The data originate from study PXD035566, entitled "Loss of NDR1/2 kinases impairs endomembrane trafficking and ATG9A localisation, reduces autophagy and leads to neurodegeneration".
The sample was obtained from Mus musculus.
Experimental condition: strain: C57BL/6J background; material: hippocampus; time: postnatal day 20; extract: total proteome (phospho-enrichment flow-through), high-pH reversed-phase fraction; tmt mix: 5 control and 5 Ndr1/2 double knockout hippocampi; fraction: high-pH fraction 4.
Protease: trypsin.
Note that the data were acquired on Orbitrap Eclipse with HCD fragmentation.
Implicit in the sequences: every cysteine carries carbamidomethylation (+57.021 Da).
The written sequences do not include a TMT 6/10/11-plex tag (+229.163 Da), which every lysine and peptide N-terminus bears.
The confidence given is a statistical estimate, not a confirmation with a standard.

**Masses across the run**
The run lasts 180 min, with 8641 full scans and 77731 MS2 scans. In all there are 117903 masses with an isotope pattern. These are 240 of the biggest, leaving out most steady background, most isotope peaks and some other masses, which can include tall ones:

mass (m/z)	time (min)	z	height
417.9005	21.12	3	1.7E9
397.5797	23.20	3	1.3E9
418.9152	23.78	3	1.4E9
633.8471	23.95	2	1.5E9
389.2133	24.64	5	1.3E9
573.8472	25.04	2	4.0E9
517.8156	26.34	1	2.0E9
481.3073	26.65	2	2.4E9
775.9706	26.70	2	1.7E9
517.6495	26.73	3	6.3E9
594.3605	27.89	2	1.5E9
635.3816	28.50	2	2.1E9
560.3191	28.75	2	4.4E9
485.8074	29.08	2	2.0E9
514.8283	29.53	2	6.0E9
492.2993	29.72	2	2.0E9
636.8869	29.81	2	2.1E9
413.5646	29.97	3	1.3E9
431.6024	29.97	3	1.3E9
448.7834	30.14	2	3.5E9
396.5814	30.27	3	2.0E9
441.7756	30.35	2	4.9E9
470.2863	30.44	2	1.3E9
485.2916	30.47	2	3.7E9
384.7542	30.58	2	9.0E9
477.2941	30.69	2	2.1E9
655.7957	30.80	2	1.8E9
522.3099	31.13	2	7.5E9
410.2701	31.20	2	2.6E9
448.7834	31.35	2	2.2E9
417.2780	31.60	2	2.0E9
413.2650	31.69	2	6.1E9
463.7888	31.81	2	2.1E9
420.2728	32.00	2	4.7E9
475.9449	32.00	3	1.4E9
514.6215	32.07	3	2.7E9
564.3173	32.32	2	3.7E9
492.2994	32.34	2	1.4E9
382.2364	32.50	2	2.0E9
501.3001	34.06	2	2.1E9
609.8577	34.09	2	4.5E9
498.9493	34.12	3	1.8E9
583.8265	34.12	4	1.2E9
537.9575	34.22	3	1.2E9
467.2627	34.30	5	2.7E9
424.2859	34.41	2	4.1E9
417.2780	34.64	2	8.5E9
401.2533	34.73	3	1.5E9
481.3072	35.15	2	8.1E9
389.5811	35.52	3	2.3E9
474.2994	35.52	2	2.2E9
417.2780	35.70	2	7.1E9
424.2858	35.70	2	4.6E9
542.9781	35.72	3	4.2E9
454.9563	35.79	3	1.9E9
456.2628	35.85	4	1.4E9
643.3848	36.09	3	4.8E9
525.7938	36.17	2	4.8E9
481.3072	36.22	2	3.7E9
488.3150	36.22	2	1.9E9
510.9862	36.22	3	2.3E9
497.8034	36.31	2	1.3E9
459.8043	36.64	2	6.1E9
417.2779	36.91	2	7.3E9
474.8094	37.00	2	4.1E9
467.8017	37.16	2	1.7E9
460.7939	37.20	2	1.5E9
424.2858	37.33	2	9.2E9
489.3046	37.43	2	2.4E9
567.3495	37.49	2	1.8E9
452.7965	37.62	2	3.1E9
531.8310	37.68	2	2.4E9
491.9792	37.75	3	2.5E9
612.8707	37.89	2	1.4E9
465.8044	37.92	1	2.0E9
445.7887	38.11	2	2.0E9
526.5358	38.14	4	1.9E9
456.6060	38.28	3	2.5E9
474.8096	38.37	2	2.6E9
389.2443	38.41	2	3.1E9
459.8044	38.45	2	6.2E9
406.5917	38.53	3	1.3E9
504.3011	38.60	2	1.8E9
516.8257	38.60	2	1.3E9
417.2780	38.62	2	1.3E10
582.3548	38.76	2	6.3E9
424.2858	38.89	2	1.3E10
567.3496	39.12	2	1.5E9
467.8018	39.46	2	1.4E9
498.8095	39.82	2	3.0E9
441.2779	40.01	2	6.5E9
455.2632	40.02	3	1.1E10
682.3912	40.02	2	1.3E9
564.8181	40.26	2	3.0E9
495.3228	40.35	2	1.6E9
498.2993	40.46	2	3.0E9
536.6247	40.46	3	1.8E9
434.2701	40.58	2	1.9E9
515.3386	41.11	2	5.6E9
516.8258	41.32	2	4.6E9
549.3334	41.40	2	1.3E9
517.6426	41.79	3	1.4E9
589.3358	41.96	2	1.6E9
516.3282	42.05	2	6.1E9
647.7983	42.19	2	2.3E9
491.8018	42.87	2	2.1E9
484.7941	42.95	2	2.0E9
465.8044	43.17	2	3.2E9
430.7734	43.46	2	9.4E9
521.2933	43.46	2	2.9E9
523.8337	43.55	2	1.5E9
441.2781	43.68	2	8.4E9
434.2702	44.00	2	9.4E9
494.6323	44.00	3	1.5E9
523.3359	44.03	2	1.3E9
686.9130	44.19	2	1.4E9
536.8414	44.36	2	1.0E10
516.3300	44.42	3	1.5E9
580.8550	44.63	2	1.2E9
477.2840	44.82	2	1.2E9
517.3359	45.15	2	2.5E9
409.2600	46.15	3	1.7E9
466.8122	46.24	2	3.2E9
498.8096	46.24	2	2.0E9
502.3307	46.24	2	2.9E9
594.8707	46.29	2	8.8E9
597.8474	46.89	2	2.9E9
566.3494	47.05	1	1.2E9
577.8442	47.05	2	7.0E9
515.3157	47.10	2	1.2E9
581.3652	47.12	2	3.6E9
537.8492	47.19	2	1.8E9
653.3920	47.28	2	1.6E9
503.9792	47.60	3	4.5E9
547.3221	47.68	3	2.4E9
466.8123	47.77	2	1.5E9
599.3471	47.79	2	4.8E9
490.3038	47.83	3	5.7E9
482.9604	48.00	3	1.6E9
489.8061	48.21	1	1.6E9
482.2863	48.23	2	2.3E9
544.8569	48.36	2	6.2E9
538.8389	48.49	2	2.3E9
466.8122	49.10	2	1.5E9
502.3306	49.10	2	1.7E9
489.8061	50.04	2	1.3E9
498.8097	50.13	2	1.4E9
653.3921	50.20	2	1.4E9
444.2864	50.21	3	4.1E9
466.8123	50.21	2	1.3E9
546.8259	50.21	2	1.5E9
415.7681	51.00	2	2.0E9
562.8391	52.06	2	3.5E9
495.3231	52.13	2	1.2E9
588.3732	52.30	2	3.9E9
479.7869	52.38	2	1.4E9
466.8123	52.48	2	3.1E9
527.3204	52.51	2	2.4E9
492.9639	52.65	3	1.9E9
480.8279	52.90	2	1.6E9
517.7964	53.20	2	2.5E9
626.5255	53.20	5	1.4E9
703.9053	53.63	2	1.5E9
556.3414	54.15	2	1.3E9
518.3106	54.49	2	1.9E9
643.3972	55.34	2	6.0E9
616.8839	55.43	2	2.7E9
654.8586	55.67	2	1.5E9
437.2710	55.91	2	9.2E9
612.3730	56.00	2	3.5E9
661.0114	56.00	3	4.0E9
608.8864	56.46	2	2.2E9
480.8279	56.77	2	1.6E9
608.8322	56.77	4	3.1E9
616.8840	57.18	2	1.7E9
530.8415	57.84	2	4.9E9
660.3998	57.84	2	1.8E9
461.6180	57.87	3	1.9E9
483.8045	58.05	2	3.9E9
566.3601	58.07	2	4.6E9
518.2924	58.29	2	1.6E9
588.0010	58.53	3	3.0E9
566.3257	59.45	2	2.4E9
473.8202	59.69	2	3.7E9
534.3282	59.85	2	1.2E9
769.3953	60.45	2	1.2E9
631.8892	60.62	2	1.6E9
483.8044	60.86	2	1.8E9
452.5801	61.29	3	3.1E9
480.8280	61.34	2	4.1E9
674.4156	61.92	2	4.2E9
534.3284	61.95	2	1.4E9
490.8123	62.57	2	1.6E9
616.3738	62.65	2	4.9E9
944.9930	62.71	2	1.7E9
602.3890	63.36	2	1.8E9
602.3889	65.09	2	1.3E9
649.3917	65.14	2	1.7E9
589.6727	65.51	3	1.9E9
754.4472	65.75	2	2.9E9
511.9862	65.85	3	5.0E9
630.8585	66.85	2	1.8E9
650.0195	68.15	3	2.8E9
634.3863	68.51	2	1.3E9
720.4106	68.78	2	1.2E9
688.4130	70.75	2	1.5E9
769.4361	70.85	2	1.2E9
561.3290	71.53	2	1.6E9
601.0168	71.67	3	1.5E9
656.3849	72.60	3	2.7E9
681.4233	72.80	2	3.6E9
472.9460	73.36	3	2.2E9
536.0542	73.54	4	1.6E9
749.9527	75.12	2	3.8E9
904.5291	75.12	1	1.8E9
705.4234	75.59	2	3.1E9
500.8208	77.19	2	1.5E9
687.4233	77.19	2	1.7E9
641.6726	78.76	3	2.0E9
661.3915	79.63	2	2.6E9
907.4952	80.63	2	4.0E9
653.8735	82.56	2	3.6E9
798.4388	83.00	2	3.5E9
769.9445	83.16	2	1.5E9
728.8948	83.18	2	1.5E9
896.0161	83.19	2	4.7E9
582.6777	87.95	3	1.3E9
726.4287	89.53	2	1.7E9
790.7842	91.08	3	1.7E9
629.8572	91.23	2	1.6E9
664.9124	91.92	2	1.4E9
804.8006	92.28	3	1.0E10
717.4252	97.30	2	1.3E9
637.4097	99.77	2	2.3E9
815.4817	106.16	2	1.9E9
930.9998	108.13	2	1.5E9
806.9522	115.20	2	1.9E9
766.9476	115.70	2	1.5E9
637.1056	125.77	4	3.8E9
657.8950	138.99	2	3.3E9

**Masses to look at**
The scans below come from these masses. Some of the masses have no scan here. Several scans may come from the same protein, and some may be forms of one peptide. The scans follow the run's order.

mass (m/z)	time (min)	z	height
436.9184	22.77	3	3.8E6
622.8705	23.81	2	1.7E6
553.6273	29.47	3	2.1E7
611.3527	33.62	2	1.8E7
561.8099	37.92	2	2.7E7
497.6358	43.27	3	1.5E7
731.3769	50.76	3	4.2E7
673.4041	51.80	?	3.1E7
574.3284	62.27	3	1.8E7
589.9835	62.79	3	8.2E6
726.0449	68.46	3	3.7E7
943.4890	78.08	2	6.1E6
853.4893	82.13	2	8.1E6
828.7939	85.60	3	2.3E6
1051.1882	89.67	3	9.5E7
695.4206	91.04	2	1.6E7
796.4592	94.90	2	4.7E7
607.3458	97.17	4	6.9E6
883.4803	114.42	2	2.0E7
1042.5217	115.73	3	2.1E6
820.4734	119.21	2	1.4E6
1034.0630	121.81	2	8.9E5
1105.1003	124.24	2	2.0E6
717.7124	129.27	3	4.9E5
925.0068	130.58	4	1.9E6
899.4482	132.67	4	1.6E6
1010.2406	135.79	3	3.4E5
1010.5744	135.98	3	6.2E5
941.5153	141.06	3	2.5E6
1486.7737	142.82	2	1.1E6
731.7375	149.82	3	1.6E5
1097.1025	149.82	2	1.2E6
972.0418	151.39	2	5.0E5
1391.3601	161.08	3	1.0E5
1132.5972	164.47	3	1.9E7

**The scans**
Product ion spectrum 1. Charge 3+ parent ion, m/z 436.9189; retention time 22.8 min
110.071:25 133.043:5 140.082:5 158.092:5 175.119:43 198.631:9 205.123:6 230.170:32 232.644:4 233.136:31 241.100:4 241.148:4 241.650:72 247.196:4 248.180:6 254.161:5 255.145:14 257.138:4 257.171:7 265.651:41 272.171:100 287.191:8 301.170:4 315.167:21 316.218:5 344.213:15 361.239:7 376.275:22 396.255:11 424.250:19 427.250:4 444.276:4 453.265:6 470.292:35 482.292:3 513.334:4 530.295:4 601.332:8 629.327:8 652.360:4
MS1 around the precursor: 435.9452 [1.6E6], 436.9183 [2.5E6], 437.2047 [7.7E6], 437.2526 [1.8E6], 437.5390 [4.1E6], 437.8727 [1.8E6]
Assignment: GHIN(deam)GSHK
Certainty: possible, 60%
Other candidates: something unlisted (possible, 40%)
From: ADP-ribose glycohydrolase MACROD2 (Macrod2, Q3UYG8), if the peptide is right
Peak assignments:
ion	m/z
cleaved tag	230.170
immonium H	110.071
y1	376.275
b2	424.250
a2	396.255
b1	287.191
y2++	257.171
b4	652.360
y2	513.334

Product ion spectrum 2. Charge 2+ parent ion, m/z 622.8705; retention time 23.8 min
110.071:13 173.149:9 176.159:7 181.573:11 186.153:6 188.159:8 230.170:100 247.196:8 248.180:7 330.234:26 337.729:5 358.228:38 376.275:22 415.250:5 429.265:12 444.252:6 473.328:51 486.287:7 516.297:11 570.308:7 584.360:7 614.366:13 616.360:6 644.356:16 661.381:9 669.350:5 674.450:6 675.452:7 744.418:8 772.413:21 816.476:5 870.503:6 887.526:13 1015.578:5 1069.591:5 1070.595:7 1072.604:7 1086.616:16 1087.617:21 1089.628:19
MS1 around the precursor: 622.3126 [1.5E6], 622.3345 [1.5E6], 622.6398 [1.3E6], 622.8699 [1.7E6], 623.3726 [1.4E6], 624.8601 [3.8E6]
Assignment: QASQQPK
Certainty: confident, 99%
From: DNA polymerase delta subunit 3 (Pold3, Q9EQ28)
Peak assignments:
ion	m/z
cleaved tag	230.170
y2	473.328
b1	358.228
a1	330.234
y1	376.275
b5	772.413
b4	644.356
b2	429.265
b3	516.297
a5	744.418
y3-NH3	584.360
a4	616.360
y5	816.476

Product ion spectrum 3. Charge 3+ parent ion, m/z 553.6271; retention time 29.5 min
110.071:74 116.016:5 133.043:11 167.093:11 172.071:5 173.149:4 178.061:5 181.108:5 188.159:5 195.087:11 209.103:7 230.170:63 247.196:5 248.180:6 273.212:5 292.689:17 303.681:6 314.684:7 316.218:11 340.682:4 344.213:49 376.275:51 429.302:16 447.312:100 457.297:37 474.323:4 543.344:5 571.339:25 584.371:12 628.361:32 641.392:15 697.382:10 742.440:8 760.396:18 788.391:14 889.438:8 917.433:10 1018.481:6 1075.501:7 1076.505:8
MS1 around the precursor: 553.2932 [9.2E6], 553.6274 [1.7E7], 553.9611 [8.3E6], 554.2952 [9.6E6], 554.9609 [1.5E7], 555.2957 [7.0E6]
Assignment: NLNGCETGHAK
Certainty: confident, 99%
From: ADP-ribose glycohydrolase MACROD2 (Macrod2, Q3UYG8)
Peak assignments:
ion	m/z
y2	447.312
immonium H	110.071
cleaved tag	230.170
y1	376.275
b1	344.213
b2	457.297
b4	628.361
b3	571.339
a5	760.396
y3++	292.689
a2	429.302
y4	641.392
b5	788.391
y3	584.371
immonium C(cam)	133.043
int GH-CO	167.093
int GH	195.087
a1	316.218
b6	917.433
a6	889.438
b8 isotope	1076.505
y5	742.440
b8	1075.501
int HA	209.103
b7	1018.481
a3	543.344
int NG	172.071
int HA-CO	181.108

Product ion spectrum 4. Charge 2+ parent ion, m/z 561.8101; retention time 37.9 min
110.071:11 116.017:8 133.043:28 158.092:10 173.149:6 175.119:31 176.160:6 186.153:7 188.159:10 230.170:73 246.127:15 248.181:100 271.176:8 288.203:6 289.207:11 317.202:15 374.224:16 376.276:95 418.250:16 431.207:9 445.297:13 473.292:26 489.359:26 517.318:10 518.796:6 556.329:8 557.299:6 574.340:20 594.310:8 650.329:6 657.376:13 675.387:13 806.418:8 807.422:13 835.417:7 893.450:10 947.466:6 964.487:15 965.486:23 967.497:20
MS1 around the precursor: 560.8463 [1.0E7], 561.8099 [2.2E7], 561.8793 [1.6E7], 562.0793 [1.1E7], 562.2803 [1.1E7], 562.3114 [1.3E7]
Assignment: unassigned

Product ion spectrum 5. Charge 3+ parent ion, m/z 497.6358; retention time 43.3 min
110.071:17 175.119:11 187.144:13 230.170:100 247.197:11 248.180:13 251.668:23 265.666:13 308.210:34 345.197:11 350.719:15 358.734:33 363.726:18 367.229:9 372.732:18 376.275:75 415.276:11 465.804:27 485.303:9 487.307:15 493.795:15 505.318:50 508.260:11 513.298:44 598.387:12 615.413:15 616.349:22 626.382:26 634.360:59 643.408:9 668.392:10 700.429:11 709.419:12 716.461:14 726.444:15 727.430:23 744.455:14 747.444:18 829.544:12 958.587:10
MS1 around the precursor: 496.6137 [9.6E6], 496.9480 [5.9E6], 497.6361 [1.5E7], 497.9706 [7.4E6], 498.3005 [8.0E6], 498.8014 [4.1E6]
Assignment: RGSLTLEEK
Certainty: confident, 99%
From: SCY1-like protein 2 (Scyl2, Q8CFE4)
Peak assignments:
ion	m/z
cleaved tag	230.170
y1	376.275
y3	634.360
y2	505.318
b3-NH3	513.298
b4-NH3	626.382
b5-NH3	727.430
y3-H2O	616.349
b5++	372.732
b5-H2O++	363.726
y4	747.444
b5-H2O	726.444
b7++	493.795
y2-H2O	487.307
a4	615.413
b5	744.455
a5	716.461
b3++	265.666
b4	643.408

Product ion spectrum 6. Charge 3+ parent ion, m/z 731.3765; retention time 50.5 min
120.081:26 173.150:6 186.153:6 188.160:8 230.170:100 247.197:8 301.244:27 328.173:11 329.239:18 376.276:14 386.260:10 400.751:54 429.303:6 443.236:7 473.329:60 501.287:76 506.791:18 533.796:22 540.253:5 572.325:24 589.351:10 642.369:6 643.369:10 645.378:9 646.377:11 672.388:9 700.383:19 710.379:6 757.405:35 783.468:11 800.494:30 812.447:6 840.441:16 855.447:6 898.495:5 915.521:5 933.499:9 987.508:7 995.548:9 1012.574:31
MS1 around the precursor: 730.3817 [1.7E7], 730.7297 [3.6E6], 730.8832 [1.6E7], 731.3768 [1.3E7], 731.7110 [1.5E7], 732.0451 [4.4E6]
Assignment: VGDAQGM(ox)FEPDGGGRPK
Certainty: confident, 99%
From: Sodium/calcium exchanger 2 (Slc8a2, Q8K596)
Peak assignments:
ion	m/z
cleaved tag	230.170
b3	501.287
y2	473.329
y6++	400.751
b6	757.405
y8	1012.574
y6	800.494
a1	301.244
immonium F	120.081
b4	572.325
b5	700.383
y8++	506.791
b1	329.239
b7-CH4SO	840.441
y1	376.276
y6-NH3	783.468
int GGGR	328.173
b2	386.260
a5	672.388
y8-NH3	995.548
b8-CH4SO	987.508
y7-NH3	898.495
y7	915.521
int PDGGGR	540.253

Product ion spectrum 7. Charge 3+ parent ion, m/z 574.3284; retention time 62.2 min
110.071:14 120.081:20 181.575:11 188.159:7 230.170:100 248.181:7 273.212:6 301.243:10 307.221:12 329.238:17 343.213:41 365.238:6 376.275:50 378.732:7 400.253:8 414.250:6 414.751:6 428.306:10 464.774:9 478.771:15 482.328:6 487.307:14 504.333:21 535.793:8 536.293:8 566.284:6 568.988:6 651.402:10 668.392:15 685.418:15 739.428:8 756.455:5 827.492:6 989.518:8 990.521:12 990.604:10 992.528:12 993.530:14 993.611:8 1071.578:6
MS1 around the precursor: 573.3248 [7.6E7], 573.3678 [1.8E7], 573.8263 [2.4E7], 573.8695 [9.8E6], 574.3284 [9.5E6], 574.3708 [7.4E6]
Assignment: RLADAAENFQK
Certainty: confident, 99%
From: Voltage-dependent calcium channel subunit alpha-2/delta-2 (Cacna2d2, Q6PHS9)
Peak assignments:
ion	m/z
cleaved tag	230.170
y1	376.275
b4++	343.213
y2	504.333
immonium F	120.081
b7++	478.771
b4	685.418
b4-NH3	668.392
y2-NH3	487.307
y3	651.402
b8++ isotope	536.293
b5-NH3	739.428
b8++	535.793
b5++	378.732
b6++ isotope	414.751
b6	827.492
b2-NH3	482.328
b6++	414.250
b5	756.455

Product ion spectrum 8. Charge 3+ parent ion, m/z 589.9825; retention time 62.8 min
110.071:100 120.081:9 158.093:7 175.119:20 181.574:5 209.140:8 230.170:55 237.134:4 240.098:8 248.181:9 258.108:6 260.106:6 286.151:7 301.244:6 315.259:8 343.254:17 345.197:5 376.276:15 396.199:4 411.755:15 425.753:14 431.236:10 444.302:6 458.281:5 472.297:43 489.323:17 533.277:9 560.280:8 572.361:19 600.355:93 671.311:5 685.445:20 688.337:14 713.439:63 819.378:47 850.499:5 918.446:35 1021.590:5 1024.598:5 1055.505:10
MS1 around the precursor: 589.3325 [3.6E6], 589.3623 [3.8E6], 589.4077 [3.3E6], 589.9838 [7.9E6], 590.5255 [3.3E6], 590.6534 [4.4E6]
Assignment: LEQLHVMQEQQR
Certainty: confident, 99%
From: SCY1-like protein 2 (Scyl2, Q8CFE4)
Peak assignments:
ion	m/z
immonium H	110.071
b3	600.355
b4	713.439
cleaved tag	230.170
y6	819.378
b2	472.297
y7	918.446
y1	175.119
a4	685.445
a3	572.361
b1	343.254
b5++	425.753
y5	688.337
y3	431.236
y8	1055.505
int HV-CO	209.140
a1	315.259
int EQ-H2O	240.098
y4	560.280
y1-NH3	158.093
y2-NH3	286.151
int MQ	260.106
a2	444.302
int EQ	258.108
y5-NH3	671.311
b5	850.499
int HV	237.134

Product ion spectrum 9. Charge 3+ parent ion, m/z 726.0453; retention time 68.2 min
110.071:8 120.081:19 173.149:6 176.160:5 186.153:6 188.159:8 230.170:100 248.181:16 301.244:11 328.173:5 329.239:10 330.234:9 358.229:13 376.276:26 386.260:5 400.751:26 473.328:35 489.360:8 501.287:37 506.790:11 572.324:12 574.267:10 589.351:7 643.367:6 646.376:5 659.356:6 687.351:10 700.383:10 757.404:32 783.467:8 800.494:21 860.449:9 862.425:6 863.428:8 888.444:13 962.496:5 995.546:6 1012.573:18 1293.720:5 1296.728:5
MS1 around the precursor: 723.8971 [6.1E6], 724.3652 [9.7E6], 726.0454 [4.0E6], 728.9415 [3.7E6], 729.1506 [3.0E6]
Relative to scan 6, the neutral mass is about 15.99 Da lighter. Recurring here: that scan's b5, b6, y1, y2, y6, y6++, y8 and y8++.
Assignment: VGDAQGMFEPDGGGRPK
Certainty: confident, 99%
From: Sodium/calcium exchanger 2 (Slc8a2, Q8K596)
Peak assignments:
ion	m/z
cleaved tag	230.170
b3	501.287
y2	473.328
b6	757.404
y1	376.276
y6++	400.751
y6	800.494
immonium F	120.081
y8	1012.573
b7	888.444
b4	572.324
a1	301.244
y8++	506.790
b5	700.383
b1	329.239
a7	860.449
y6-NH3	783.467
y8-NH3	995.546
int GGGR	328.173
b2	386.260

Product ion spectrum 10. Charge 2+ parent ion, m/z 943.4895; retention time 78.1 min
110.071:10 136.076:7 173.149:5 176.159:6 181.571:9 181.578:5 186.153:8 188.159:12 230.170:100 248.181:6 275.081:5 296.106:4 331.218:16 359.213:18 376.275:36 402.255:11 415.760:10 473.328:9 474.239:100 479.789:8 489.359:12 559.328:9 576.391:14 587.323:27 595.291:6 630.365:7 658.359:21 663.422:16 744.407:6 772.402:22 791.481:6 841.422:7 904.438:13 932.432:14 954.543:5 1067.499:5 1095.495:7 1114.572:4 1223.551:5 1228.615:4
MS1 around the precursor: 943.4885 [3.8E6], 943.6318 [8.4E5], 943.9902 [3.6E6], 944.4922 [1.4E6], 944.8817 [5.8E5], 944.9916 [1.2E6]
Assignment: EDLANCYQSSLK
Certainty: confident, 99%
From: ADP-ribose glycohydrolase MACROD2 (Macrod2, Q3UYG8)
Peak assignments:
ion	m/z
cleaved tag	230.170
b2	474.239
y1	376.275
b3	587.323
b5	772.402
b4	658.359
b1	359.213
a1	331.218
y4	663.422
y3	576.391
b6	932.432
a6	904.438
y2	489.359
a3	559.328
b7	1095.495
immonium Y	136.076
a4	630.365
a5	744.407
y5	791.481
a7	1067.499
int NC	275.081
y6	954.543
b8	1223.551
y8	1228.615
y7	1114.572

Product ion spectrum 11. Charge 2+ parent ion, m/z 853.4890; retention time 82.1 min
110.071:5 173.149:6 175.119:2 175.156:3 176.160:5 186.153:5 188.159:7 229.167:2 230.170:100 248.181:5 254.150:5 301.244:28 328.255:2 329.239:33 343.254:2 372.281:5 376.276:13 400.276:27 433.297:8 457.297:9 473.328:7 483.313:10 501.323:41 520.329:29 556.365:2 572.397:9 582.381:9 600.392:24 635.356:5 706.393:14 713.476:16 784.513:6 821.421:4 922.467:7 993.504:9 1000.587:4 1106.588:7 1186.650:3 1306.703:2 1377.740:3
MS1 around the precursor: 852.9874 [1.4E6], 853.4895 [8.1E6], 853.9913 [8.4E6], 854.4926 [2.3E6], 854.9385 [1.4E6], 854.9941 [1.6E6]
Assignment: VATVLATDADSGK
Certainty: confident, 99%
From: Protocadherin 7 (Pcdh7, E9Q2S0)
Peak assignments:
ion	m/z
cleaved tag	230.170
b3	501.323
b1	329.239
y3	520.329
a1	301.244
b2	400.276
b4	600.392
b5	713.476
y5	706.393
y1	376.276
b3-H2O	483.313
a4	572.397
b4-H2O	582.381
y8	993.504
y2	433.297
a3	473.328
y9	1106.588
y7	922.467
b6	784.513
a2	372.281
y4	635.356
y6	821.421
b8	1000.587
y12	1377.740
b10	1186.650
y11	1306.703

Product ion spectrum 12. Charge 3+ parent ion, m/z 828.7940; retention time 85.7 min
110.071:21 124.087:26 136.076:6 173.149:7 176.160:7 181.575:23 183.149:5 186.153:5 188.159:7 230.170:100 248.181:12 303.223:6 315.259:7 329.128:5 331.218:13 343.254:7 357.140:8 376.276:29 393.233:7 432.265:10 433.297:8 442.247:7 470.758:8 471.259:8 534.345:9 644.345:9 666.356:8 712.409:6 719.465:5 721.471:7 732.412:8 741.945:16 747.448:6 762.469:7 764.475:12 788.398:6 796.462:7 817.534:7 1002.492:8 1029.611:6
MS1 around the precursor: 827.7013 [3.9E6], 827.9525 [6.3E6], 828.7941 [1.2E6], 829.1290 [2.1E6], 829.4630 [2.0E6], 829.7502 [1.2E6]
Assignment: TTPDGSVDSRPLPDVALTGK
Certainty: confident, 99%
From: Protocadherin 7 (Pcdh7, E9Q2S0)
Peak assignments:
ion	m/z
cleaved tag	230.170
y1	376.276
y12++	741.945
b1	331.218
b2	432.265
y3	534.345
b4	644.345
b8	1002.492
y2	433.297
int PDGS	357.140
y6	817.534
a1	303.223
b6	788.398
y8	1029.611

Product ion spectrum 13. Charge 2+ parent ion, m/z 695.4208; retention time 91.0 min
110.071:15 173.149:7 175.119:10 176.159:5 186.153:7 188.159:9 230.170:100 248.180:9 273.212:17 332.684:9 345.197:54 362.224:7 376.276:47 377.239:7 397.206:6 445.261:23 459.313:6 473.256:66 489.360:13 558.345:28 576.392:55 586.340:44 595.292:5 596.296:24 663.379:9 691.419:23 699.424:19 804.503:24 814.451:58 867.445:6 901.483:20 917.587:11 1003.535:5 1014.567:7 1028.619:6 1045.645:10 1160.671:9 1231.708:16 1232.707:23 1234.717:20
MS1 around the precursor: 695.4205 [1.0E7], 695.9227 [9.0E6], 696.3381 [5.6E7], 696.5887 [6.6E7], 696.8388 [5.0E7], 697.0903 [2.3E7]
Assignment: DQIIDSLK
Certainty: confident, 99%
From: SCY1-like protein 2 (Scyl2, Q8CFE4)
Peak assignments:
ion	m/z
cleaved tag	230.170
b2	473.256
b5	814.451
y3	576.392
b1	345.197
y1	376.276
b3	586.340
a3	558.345
y5	804.503
a2	445.261
y4	691.419
b6	901.483
b4	699.424
y2	489.360
y6	917.587
y7	1045.645
b7	1014.567
y7-NH3	1028.619

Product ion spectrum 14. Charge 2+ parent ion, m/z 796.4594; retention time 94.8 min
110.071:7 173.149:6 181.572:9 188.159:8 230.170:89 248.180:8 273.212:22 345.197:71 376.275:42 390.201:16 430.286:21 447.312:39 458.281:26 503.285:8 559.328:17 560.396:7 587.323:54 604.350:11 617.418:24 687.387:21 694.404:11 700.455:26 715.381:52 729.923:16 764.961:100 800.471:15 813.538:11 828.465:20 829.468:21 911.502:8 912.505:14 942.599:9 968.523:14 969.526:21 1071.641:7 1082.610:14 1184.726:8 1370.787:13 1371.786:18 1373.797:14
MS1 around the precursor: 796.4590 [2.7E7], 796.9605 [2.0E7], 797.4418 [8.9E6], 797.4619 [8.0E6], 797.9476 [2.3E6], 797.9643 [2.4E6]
Assignment: DLEQLM(ox)GIAK
Certainty: confident, 99%
From: Sodium/calcium exchanger 2 (Slc8a2, Q8K596)
Peak assignments:
ion	m/z
cleaved tag	230.170
b1	345.197
b3	587.323
b4	715.381
y1	376.275
y2	447.312
b2	458.281
y5-CH4SO	700.455
y4	617.418
a4	687.387
a2	430.286
b5 isotope	829.468
b5	828.465
a3	559.328
a5	800.471
b7-CH4SO	968.523
y6-CH4SO	813.538
b6-CH4SO	911.502
y3	560.396

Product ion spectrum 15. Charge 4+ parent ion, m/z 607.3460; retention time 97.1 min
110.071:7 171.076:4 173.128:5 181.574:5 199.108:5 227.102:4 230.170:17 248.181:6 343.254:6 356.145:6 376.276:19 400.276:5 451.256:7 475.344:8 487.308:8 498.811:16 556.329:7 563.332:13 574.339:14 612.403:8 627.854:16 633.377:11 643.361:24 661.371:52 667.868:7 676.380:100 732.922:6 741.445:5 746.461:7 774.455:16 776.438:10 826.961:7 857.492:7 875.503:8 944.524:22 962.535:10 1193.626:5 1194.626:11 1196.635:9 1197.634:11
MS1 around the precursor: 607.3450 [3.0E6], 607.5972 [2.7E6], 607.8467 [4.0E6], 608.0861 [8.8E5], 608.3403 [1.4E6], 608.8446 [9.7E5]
Assignment: LGSSSLTSIPEEVREHVK
Certainty: confident, 99%
From: SCY1-like protein 2 (Scyl2, Q8CFE4)
Peak assignments:
ion	m/z
y9++	676.380
b5	661.371
b5-H2O	643.361
b8-H2O	944.524
y1	376.276
cleaved tag	230.170
b6	774.455
y6++	498.811
y8++	627.854
b4	574.339
y7++	563.332
a5	633.377
b8	962.535
y11++	776.438
b7	875.503
b3	487.308
y2	475.344
y3	612.403
b7-H2O	857.492
b4-H2O	556.329
y9-NH3++	667.868
y12++	826.961
immonium H	110.071
y9+++	451.256
a6	746.461
int PEE	356.145
y10++	732.922
b1	343.254
y4	741.445
b2	400.276
int PE-CO	199.108
int PE	227.102

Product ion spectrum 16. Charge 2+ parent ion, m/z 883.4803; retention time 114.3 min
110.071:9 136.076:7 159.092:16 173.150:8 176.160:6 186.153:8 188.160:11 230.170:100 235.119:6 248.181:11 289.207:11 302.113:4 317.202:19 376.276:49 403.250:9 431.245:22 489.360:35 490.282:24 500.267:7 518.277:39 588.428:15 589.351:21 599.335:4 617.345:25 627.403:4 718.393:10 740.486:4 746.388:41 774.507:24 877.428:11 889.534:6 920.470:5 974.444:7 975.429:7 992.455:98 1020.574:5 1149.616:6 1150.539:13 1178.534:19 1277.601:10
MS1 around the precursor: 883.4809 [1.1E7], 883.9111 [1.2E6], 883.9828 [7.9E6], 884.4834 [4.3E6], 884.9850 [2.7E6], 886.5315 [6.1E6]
Assignment: SNSVEMDWVLK
Certainty: confident, 99%
From: Heterogeneous nuclear ribonucleoprotein H2 (Hnrnph2, P70333)
Peak assignments:
ion	m/z
cleaved tag	230.170
b7	992.455
y1	376.276
b5	746.388
b3	518.277
y2	489.360
b4	617.345
a3	490.282
y4	774.507
b2	431.245
a4	589.351
b1	317.202
b8	1178.534
immonium W	159.092
y3	588.428
a8	1150.539
b6	877.428
a1	289.207
b9	1277.601
a5	718.393
a2	403.250
b7-NH3	975.429
b7-H2O	974.444
b3-H2O	500.267
y5	889.534
y7	1149.616
y6	1020.574
b4-H2O	599.335
int DW	302.113

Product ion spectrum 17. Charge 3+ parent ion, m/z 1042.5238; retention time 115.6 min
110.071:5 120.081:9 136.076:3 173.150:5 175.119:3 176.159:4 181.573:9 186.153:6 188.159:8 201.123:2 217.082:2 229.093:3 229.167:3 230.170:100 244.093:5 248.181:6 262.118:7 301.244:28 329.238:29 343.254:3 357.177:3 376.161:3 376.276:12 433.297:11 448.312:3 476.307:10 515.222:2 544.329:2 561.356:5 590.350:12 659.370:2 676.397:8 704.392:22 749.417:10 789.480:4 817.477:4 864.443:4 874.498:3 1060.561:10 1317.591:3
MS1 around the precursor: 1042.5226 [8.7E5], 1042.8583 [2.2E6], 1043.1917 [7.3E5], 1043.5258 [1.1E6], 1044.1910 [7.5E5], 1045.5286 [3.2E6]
Assignment: VFNNIGADLLSGSESENREDGMQGK
Certainty: confident, 99%
From: SCY1-like protein 2 (Scyl2, Q8CFE4)
Peak assignments:
ion	m/z
cleaved tag	230.170
b1	329.238
a1	301.244
b4	704.392
b3	590.350
y1	376.276
y2	433.297
b2	476.307
b8	1060.561
y5	749.417
immonium F	120.081
a4	676.397
int FN	262.118
y3	561.356
int EN	244.093
b5	817.477
y6	864.443
a5	789.480
b6	874.498
int FNN	376.161
int IGAD	357.177
a2	448.312
int NN	229.093
int NRED	515.222
int LS	201.123
y3-NH3	544.329
int SE	217.082

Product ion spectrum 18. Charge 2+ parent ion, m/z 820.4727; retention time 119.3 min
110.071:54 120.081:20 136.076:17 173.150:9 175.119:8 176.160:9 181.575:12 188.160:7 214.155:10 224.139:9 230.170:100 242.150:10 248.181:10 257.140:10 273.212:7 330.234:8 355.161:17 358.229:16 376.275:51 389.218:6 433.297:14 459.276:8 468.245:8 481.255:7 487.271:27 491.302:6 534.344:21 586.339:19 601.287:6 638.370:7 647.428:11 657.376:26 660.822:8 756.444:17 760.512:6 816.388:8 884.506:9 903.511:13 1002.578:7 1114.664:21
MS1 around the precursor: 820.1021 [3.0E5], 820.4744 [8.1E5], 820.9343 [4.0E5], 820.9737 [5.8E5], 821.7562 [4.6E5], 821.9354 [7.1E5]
Assignment: QEVAVFVFDK
Certainty: confident, 99%
From: SCY1-like protein 2 (Scyl2, Q8CFE4)
Peak assignments:
ion	m/z
cleaved tag	230.170
y1	376.275
b2	487.271
b4	657.376
immonium F	120.081
b3	586.339
b5	756.444
b1	358.229
b6	903.511
y5	884.506
a2	459.276
a1	330.234
y3	638.370
b7	1002.578
y2	491.302

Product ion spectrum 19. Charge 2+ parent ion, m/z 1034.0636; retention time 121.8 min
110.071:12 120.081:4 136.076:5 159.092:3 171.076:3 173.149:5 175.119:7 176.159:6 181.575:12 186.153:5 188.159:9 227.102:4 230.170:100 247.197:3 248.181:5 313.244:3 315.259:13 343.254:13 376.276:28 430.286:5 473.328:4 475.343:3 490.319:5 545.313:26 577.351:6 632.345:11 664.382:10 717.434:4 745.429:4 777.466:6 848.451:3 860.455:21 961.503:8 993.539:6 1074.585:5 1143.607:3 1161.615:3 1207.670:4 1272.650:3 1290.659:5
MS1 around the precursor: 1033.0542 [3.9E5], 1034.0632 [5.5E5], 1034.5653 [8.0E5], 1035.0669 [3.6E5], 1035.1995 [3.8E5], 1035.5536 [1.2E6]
Assignment: LSDSLDTLSEISSNK
Certainty: confident, 99%
From: CAP-Gly domain-containing linker protein 4 (Clip4, Q8CI96)
Peak assignments:
ion	m/z
cleaved tag	230.170
y1	376.276
b3	545.313
b6	860.455
a1	315.259
b1	343.254
b4	632.345
y4	664.382
b7	961.503
y5	777.466
y7	993.539
y3	577.351
b10	1290.659
b2	430.286
y2	490.319
b8	1074.585
b5	745.429
y9	1207.670
a5	717.434
b9	1161.615
b9-H2O	1143.607
b10-H2O	1272.650

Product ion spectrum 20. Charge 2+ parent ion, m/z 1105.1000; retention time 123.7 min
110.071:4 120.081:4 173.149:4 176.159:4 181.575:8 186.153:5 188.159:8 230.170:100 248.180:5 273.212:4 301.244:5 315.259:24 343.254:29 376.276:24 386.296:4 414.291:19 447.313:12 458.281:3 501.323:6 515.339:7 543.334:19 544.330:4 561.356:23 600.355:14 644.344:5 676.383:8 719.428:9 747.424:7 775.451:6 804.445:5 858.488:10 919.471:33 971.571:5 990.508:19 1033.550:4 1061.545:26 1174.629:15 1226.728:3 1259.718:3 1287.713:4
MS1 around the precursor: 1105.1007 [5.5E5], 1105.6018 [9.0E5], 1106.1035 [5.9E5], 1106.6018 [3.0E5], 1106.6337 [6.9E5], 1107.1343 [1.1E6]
Assignment: IAEGFGDAALIM(ox)VDNAK
Certainty: confident, 99%
From: ER membrane protein complex subunit 8 (Emc8, O70378)
Peak assignments:
ion	m/z
cleaved tag	230.170
b7	919.471
b1	343.254
b9	1061.545
a1	315.259
y1	376.276
y3	561.356
b8	990.508
b3	543.334
b2	414.291
b10	1174.629
b4	600.355
y2	447.313
y6-CH4SO	858.488
a5	719.428
y4	676.383
a3	515.339
b5	747.424
y5	775.451
y7-CH4SO	971.571
b6	804.445
a2	386.296
y3-NH3	544.330
b11	1287.713
immonium F	120.081
a9	1033.550
a11	1259.718
y10-CH4SO	1226.728

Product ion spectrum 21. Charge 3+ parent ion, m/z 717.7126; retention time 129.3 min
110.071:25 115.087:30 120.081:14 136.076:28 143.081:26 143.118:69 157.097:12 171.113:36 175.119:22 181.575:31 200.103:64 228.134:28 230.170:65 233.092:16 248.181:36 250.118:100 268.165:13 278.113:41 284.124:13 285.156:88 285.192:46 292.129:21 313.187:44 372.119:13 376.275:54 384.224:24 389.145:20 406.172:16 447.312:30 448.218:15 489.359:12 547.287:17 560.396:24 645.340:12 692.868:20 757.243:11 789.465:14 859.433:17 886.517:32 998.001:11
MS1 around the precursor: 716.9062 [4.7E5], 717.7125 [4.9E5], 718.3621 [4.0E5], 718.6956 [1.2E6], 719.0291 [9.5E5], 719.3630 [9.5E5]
Assignment: TNAEESSLQRLEELFR
Certainty: possible, 60%
Other candidates: something unlisted (possible, 40%)
From: DCN1-like protein 3 (Dcun1d3, Q8K0V2), if the peptide is right
Peak assignments:
ion	m/z
cleaved tag	230.170
y1	175.119
y4-NH3	547.287
immonium F	120.081
b4	645.340

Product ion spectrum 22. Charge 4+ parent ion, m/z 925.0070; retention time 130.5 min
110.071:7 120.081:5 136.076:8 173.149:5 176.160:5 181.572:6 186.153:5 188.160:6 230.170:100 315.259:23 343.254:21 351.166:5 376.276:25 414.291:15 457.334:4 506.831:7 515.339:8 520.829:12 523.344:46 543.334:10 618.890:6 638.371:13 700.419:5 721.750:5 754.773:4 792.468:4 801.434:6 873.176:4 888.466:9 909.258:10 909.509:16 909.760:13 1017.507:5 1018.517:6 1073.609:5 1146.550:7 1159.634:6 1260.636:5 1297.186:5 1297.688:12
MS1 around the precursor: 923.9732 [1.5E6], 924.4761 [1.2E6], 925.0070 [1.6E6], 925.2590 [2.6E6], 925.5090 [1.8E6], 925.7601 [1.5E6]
Assignment: IAEM(ox)GKPVLGENNRLEVIIEESYDFK
Certainty: probable, 90%
From: Sodium/calcium exchanger 2 (Slc8a2, Q8K596)
Peak assignments:
ion	m/z
cleaved tag	230.170
y2	523.344
y1	376.276
a1	315.259
b1	343.254
b2	414.291
y3	638.371
y20++ isotope	1297.688
b3	543.334
y5	888.466
immonium Y	136.076
a3	515.339
y7	1146.550
y6 isotope	1018.517
y4	801.434
y6	1017.507
immonium F	120.081
y20++	1297.186

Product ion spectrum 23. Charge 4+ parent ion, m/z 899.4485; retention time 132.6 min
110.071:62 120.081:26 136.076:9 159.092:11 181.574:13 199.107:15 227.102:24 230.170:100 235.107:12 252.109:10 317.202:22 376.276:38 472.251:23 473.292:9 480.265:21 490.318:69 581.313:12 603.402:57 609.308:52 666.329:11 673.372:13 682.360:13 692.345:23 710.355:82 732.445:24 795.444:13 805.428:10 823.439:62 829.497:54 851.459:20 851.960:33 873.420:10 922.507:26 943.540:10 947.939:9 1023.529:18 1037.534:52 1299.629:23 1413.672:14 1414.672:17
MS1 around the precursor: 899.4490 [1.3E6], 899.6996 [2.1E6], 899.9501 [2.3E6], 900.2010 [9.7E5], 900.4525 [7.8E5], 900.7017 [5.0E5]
Assignment: SYETLVDFDNHLDDIRSDWTNPEINK
Certainty: confident, 99%
From: ER membrane protein complex subunit 8 (Emc8, O70378)
Peak assignments:
ion	m/z
cleaved tag	230.170
b4	710.355
y2	490.318
immonium H	110.071
b5	823.439
y3	603.402
y5	829.497
b3	609.308
b7	1037.534
y1	376.276
y12++ isotope	851.960
b6	922.507
immonium F	120.081
int PE	227.102
y4	732.445
b4-H2O	692.345
b9	1299.629
int DIRS	472.251
b1	317.202
b2	480.265
y12++	851.459
b10 isotope	1414.672
int PE-CO	199.107
b10	1413.672
y15+++	682.360
a5	795.444
a3	581.313
immonium W	159.092
int NH	252.109
b5-H2O	805.428
y6	943.540
y2-NH3	473.292
immonium Y	136.076

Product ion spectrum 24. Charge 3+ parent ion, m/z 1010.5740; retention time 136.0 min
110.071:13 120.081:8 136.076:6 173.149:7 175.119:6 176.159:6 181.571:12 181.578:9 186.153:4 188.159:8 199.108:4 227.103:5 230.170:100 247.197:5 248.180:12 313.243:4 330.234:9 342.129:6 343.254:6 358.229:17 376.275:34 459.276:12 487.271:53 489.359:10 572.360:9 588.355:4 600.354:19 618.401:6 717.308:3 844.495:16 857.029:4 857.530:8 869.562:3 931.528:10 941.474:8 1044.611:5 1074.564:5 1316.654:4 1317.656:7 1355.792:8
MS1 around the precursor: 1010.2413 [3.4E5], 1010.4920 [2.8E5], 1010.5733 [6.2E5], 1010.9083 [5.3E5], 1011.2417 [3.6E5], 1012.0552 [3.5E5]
Assignment: QEIPEDFLDKPTLLSPEELK as its M+1 isotope
Certainty: confident, 99%
From: E3 ubiquitin-protein ligase RNF146 (Rnf146, Q9CZW6)
Peak assignments:
ion	m/z
cleaved tag	230.170
b2	487.271
y1	376.275
b3	600.354
b1	358.229
y5	844.495
a2	459.276
y6	931.528
y2	489.359
a3	572.360
a1	330.234
y11++ isotope	857.530
immonium F	120.081
b6	941.474
y10	1355.792
b9 isotope	1317.656
int PED	342.129
y3	618.401
int PE	227.103
y7	1044.611
y11++	857.029
b9	1316.654
int PT	199.108
int PEDFLD	717.308

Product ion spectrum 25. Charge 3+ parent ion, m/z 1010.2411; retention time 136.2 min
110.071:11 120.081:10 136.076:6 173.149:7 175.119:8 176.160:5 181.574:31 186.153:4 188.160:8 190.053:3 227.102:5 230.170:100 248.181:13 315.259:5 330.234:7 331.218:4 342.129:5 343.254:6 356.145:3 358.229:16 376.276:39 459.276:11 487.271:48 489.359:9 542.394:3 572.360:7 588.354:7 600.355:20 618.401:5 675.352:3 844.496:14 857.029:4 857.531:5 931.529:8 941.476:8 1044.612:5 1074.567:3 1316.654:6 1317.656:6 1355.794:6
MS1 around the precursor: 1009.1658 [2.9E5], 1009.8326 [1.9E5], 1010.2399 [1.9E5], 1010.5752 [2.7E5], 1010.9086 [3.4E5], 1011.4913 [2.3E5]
Assignment: QEIPEDFLDKPTLLSPEELK
Certainty: confident, 99%
From: E3 ubiquitin-protein ligase RNF146 (Rnf146, Q9CZW6)
Peak assignments:
ion	m/z
cleaved tag	230.170
b2	487.271
y1	376.276
b3	600.355
b1	358.229
y5	844.496
a2	459.276
immonium F	120.081
y2	489.359
b6	941.476
y6	931.529
a3	572.360
a1	330.234
b9 isotope	1317.656
b9	1316.654
y10	1355.794
int PED	342.129
y11++ isotope	857.531
int PE	227.102
y3	618.401
y7	1044.612
y11++	857.029
int PEE	356.145

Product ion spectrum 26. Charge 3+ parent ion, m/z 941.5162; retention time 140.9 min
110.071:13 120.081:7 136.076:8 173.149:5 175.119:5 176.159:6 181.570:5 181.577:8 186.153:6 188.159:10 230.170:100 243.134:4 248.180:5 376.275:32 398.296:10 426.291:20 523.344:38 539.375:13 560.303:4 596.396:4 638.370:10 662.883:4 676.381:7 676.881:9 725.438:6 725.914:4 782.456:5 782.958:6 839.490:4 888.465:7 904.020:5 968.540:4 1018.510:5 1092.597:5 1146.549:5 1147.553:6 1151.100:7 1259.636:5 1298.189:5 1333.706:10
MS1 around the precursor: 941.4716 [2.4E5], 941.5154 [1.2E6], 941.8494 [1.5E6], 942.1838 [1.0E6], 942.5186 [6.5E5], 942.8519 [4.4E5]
Compared with scan 22, the neutral mass is about 874.47 Da lighter. Recurring here: scan 22's y1, y2, y3, y5 and y7.
Assignment: PVLGENNRLEVIIEESYDFK
Certainty: confident, 99%
From: Sodium/calcium exchanger 2 (Slc8a2, Q8K596)
Peak assignments:
ion	m/z
cleaved tag	230.170
y2	523.344
y1	376.275
b2	426.291
b3	539.375
a2	398.296
y3	638.370
b10++ isotope	676.881
immonium Y	136.076
y5	888.465
immonium F	120.081
b10++	676.381
b5	725.438
y7 isotope	1147.553
b12++ isotope	782.958
b8-NH3	1092.597
y7	1146.549
b12++	782.456
y8	1259.636
b11++	725.914
int LE	243.134
b4	596.396

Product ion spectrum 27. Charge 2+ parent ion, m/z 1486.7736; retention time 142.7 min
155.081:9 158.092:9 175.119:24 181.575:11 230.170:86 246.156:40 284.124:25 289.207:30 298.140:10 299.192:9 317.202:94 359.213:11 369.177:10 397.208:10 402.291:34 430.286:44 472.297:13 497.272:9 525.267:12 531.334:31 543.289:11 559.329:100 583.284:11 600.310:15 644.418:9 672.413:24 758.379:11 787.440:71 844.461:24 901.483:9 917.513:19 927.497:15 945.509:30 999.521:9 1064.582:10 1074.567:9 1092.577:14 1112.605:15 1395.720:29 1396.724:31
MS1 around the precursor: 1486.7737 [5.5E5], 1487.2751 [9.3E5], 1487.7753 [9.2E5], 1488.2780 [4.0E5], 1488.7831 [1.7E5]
Assignment: SIELDGTFVGTEVPGELGALGTGPAEAR
Certainty: confident, 99%
From: Sodium/calcium exchanger 2 (Slc8a2, Q8K596)
Peak assignments:
ion	m/z
b3	559.329
b1	317.202
cleaved tag	230.170
b5	787.440
b2	430.286
y2	246.156
a2	402.291
a3	531.334
y15 isotope	1396.724
a1	289.207
b7	945.509
y15	1395.720
int PGE	284.124
y1	175.119
b6	844.461
b4	672.413
a7	917.513
y12	1112.605
y6	600.310
b7-H2O	927.497
b8	1092.577
int PGELGA	525.267
y5	543.289
y8	758.379
y6-NH3	583.284
int PAE	298.140
int PGEL	397.208
a8	1064.582
int PAEA	369.177
a4	644.418
b8-H2O	1074.567
y11	999.521
y1-NH3	158.092
int PG	155.081

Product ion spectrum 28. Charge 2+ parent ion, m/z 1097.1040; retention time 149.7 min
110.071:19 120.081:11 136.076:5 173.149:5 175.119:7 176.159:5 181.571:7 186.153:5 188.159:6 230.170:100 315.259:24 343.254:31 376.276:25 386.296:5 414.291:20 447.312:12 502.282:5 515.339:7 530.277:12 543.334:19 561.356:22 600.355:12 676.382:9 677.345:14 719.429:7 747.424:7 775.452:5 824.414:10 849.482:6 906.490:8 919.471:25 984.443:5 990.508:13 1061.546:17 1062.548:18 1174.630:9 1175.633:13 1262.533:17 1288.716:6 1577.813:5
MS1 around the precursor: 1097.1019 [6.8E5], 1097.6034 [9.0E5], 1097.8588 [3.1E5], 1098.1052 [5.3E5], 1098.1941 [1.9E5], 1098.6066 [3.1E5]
Relative to scan 20, the neutral mass is about 15.99 Da lighter. The peaks in common include that scan's b8, b9, b10, y1, y2, y3, y4 and y5.
Assignment: IAEGFGDAALIMVDNAK
Certainty: confident, 99%
From: ER membrane protein complex subunit 8 (Emc8, O70378)
Peak assignments:
ion	m/z
cleaved tag	230.170
b1	343.254
b7	919.471
y1	376.276
a1	315.259
y3	561.356
b2	414.291
b3	543.334
b9 isotope	1062.548
b9	1061.546
b8	990.508
b10 isotope	1175.633
b4	600.355
y2	447.312
immonium F	120.081
b10	1174.630
y4	676.382
y6	906.490
a5	719.429
a3	515.339
b5	747.424
a2	386.296
y5	775.452
Further peaks fit a co-eluting peptide: GNEFFCYDLSHNPIQSSTDEITLAFR [z=3] - y1 175.119, b3 530.277, b4 677.345, b5 824.414, y7 849.482, b6 984.443, b8 1262.533, y14 1577.813

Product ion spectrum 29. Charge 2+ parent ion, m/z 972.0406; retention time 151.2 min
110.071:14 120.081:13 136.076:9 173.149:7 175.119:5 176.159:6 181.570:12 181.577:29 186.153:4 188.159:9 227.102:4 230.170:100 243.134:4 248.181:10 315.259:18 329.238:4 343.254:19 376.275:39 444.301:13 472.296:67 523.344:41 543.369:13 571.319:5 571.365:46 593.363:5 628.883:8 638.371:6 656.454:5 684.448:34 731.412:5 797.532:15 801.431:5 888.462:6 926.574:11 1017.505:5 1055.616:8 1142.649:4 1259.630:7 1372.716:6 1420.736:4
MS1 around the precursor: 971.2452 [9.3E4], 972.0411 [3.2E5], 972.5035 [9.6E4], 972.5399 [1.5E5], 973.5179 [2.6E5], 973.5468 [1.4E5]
Compared with scan 26, this peptide measures about 879.46 Da lighter. The peaks in common include scan 26's y1, y2, y3, y5 and y8.
Assignment: LEVIIEESYDFK
Certainty: confident, 99%
From: Sodium/calcium exchanger 2 (Slc8a2, Q8K596)
Peak assignments:
ion	m/z
cleaved tag	230.170
b2	472.296
b3	571.365
y2	523.344
y1	376.275
b4	684.448
b1	343.254
a1	315.259
b5	797.532
a3	543.369
a2	444.301
immonium F	120.081
b6	926.574
immonium Y	136.076
b7	1055.616
y8	1259.630
y9	1372.716
y3	638.371
y5	888.462
y6	1017.505
a4	656.454
y4	801.431
int IE	243.134
b8	1142.649
b10	1420.736

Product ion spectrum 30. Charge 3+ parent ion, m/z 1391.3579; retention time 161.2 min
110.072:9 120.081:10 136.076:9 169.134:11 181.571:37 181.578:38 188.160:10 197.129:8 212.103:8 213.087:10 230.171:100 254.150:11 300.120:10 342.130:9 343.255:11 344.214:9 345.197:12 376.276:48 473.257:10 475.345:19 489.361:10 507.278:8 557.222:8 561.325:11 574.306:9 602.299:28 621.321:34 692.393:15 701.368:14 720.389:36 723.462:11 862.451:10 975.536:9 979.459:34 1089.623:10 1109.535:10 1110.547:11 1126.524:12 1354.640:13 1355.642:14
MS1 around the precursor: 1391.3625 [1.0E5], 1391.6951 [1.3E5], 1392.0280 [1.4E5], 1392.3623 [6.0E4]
Assignment: DQEVYDFIDPNTEDVAVPEEGDTHIGSFVSFLK as its M+1 isotope
Certainty: probable, 90%
From: Leucine-rich repeat and calponin homology domain-containing protein 2 (Lrch2, Q3UMG5)
Peak assignments:
ion	m/z
cleaved tag	230.171
y1	376.276
b6	979.459
b3	602.299
b4	701.368
b9 isotope	1355.642
b9	1354.640
b7	1126.524
b1	345.197
y4	723.462
immonium F	120.081
b2	473.257
y2	489.361
immonium H	110.072
a3	574.306
immonium Y	136.076
int PNTED	557.222

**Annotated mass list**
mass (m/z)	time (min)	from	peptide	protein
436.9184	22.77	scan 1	GHIN(deam)GSHK (uncertain)	Macrod2, if the peptide is right
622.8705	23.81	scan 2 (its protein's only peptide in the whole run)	QASQQPK	Pold3 (rests on one peptide)
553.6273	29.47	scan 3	NLNGCETGHAK	Macrod2
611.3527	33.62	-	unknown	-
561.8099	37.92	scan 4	unknown	-
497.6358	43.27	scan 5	RGSLTLEEK	Scyl2
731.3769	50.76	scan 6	VGDAQGM(ox)FEPDGGGRPK	Slc8a2
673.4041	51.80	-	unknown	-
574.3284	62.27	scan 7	RLADAAENFQK	Cacna2d2
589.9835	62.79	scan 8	LEQLHVMQEQQR	Scyl2
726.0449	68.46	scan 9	VGDAQGMFEPDGGGRPK	Slc8a2
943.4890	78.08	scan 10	EDLANCYQSSLK	Macrod2
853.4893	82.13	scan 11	VATVLATDADSGK	Pcdh7
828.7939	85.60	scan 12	TTPDGSVDSRPLPDVALTGK	Pcdh7
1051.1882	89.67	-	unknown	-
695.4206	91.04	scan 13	DQIIDSLK	Scyl2
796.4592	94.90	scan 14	DLEQLM(ox)GIAK	Slc8a2
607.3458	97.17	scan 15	LGSSSLTSIPEEVREHVK	Scyl2
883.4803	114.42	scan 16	SNSVEMDWVLK	Hnrnph2
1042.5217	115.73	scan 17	VFNNIGADLLSGSESENREDGMQGK	Scyl2
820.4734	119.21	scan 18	QEVAVFVFDK	Scyl2
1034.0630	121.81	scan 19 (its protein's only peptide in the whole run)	LSDSLDTLSEISSNK	Clip4 (rests on one peptide)
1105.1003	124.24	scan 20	IAEGFGDAALIM(ox)VDNAK	Emc8
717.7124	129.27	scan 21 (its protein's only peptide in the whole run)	TNAEESSLQRLEELFR (uncertain)	Dcun1d3, if the peptide is right (rests on one peptide)
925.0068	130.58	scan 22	IAEM(ox)GKPVLGENNRLEVIIEESYDFK	Slc8a2
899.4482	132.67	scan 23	SYETLVDFDNHLDDIRSDWTNPEINK	Emc8
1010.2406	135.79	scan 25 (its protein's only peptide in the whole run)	QEIPEDFLDKPTLLSPEELK	Rnf146 (rests on one peptide)
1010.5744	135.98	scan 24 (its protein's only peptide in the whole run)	QEIPEDFLDKPTLLSPEELK as its M+1 isotope	Rnf146 (rests on one peptide)
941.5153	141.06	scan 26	PVLGENNRLEVIIEESYDFK	Slc8a2
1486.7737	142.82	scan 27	SIELDGTFVGTEVPGELGALGTGPAEAR	Slc8a2
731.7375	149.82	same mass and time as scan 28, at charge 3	IAEGFGDAALIMVDNAK	Emc8
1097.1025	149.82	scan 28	IAEGFGDAALIMVDNAK	Emc8
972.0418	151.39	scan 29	LEVIIEESYDFK	Slc8a2
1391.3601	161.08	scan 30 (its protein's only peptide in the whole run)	DQEVYDFIDPNTEDVAVPEEGDTHIGSFVSFLK as its M+1 isotope	Lrch2 (rests on one peptide)
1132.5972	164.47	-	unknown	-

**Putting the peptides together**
- Scans 3 and 10: 2 peptides of ADP-ribose glycohydrolase MACROD2 (Macrod2, Q3UYG8). These scans cover residues 119-129 and 159-170 of its 475 residues. Scan 1 may belong here too.
- Scans 5, 8, 13, 15, 17 and 18: 6 peptides of SCY1-like protein 2 (Scyl2, Q8CFE4). These scans cover residues 59-68, 80-87, 288-305, 610-621, 648-672 and 675-683 of its 930 residues.
- Scans 6, 9, 14, 22, 26, 27 and 29: 6 peptides of Sodium/calcium exchanger 2 (Slc8a2, Q8K596). These scans cover residues 279-306, 330-339, 487-503 and 645-670 of its 921 residues.
- Scans 11 and 12: 2 peptides of Protocadherin 7 (Pcdh7, E9Q2S0). These scans cover residues 554-566 and 1116-1135 of its 1247 residues.
- Scans 20, 23 and 28: 2 peptides of ER membrane protein complex subunit 8 (Emc8, O70378). These scans cover residues 112-128 and 176-201 of its 207 residues.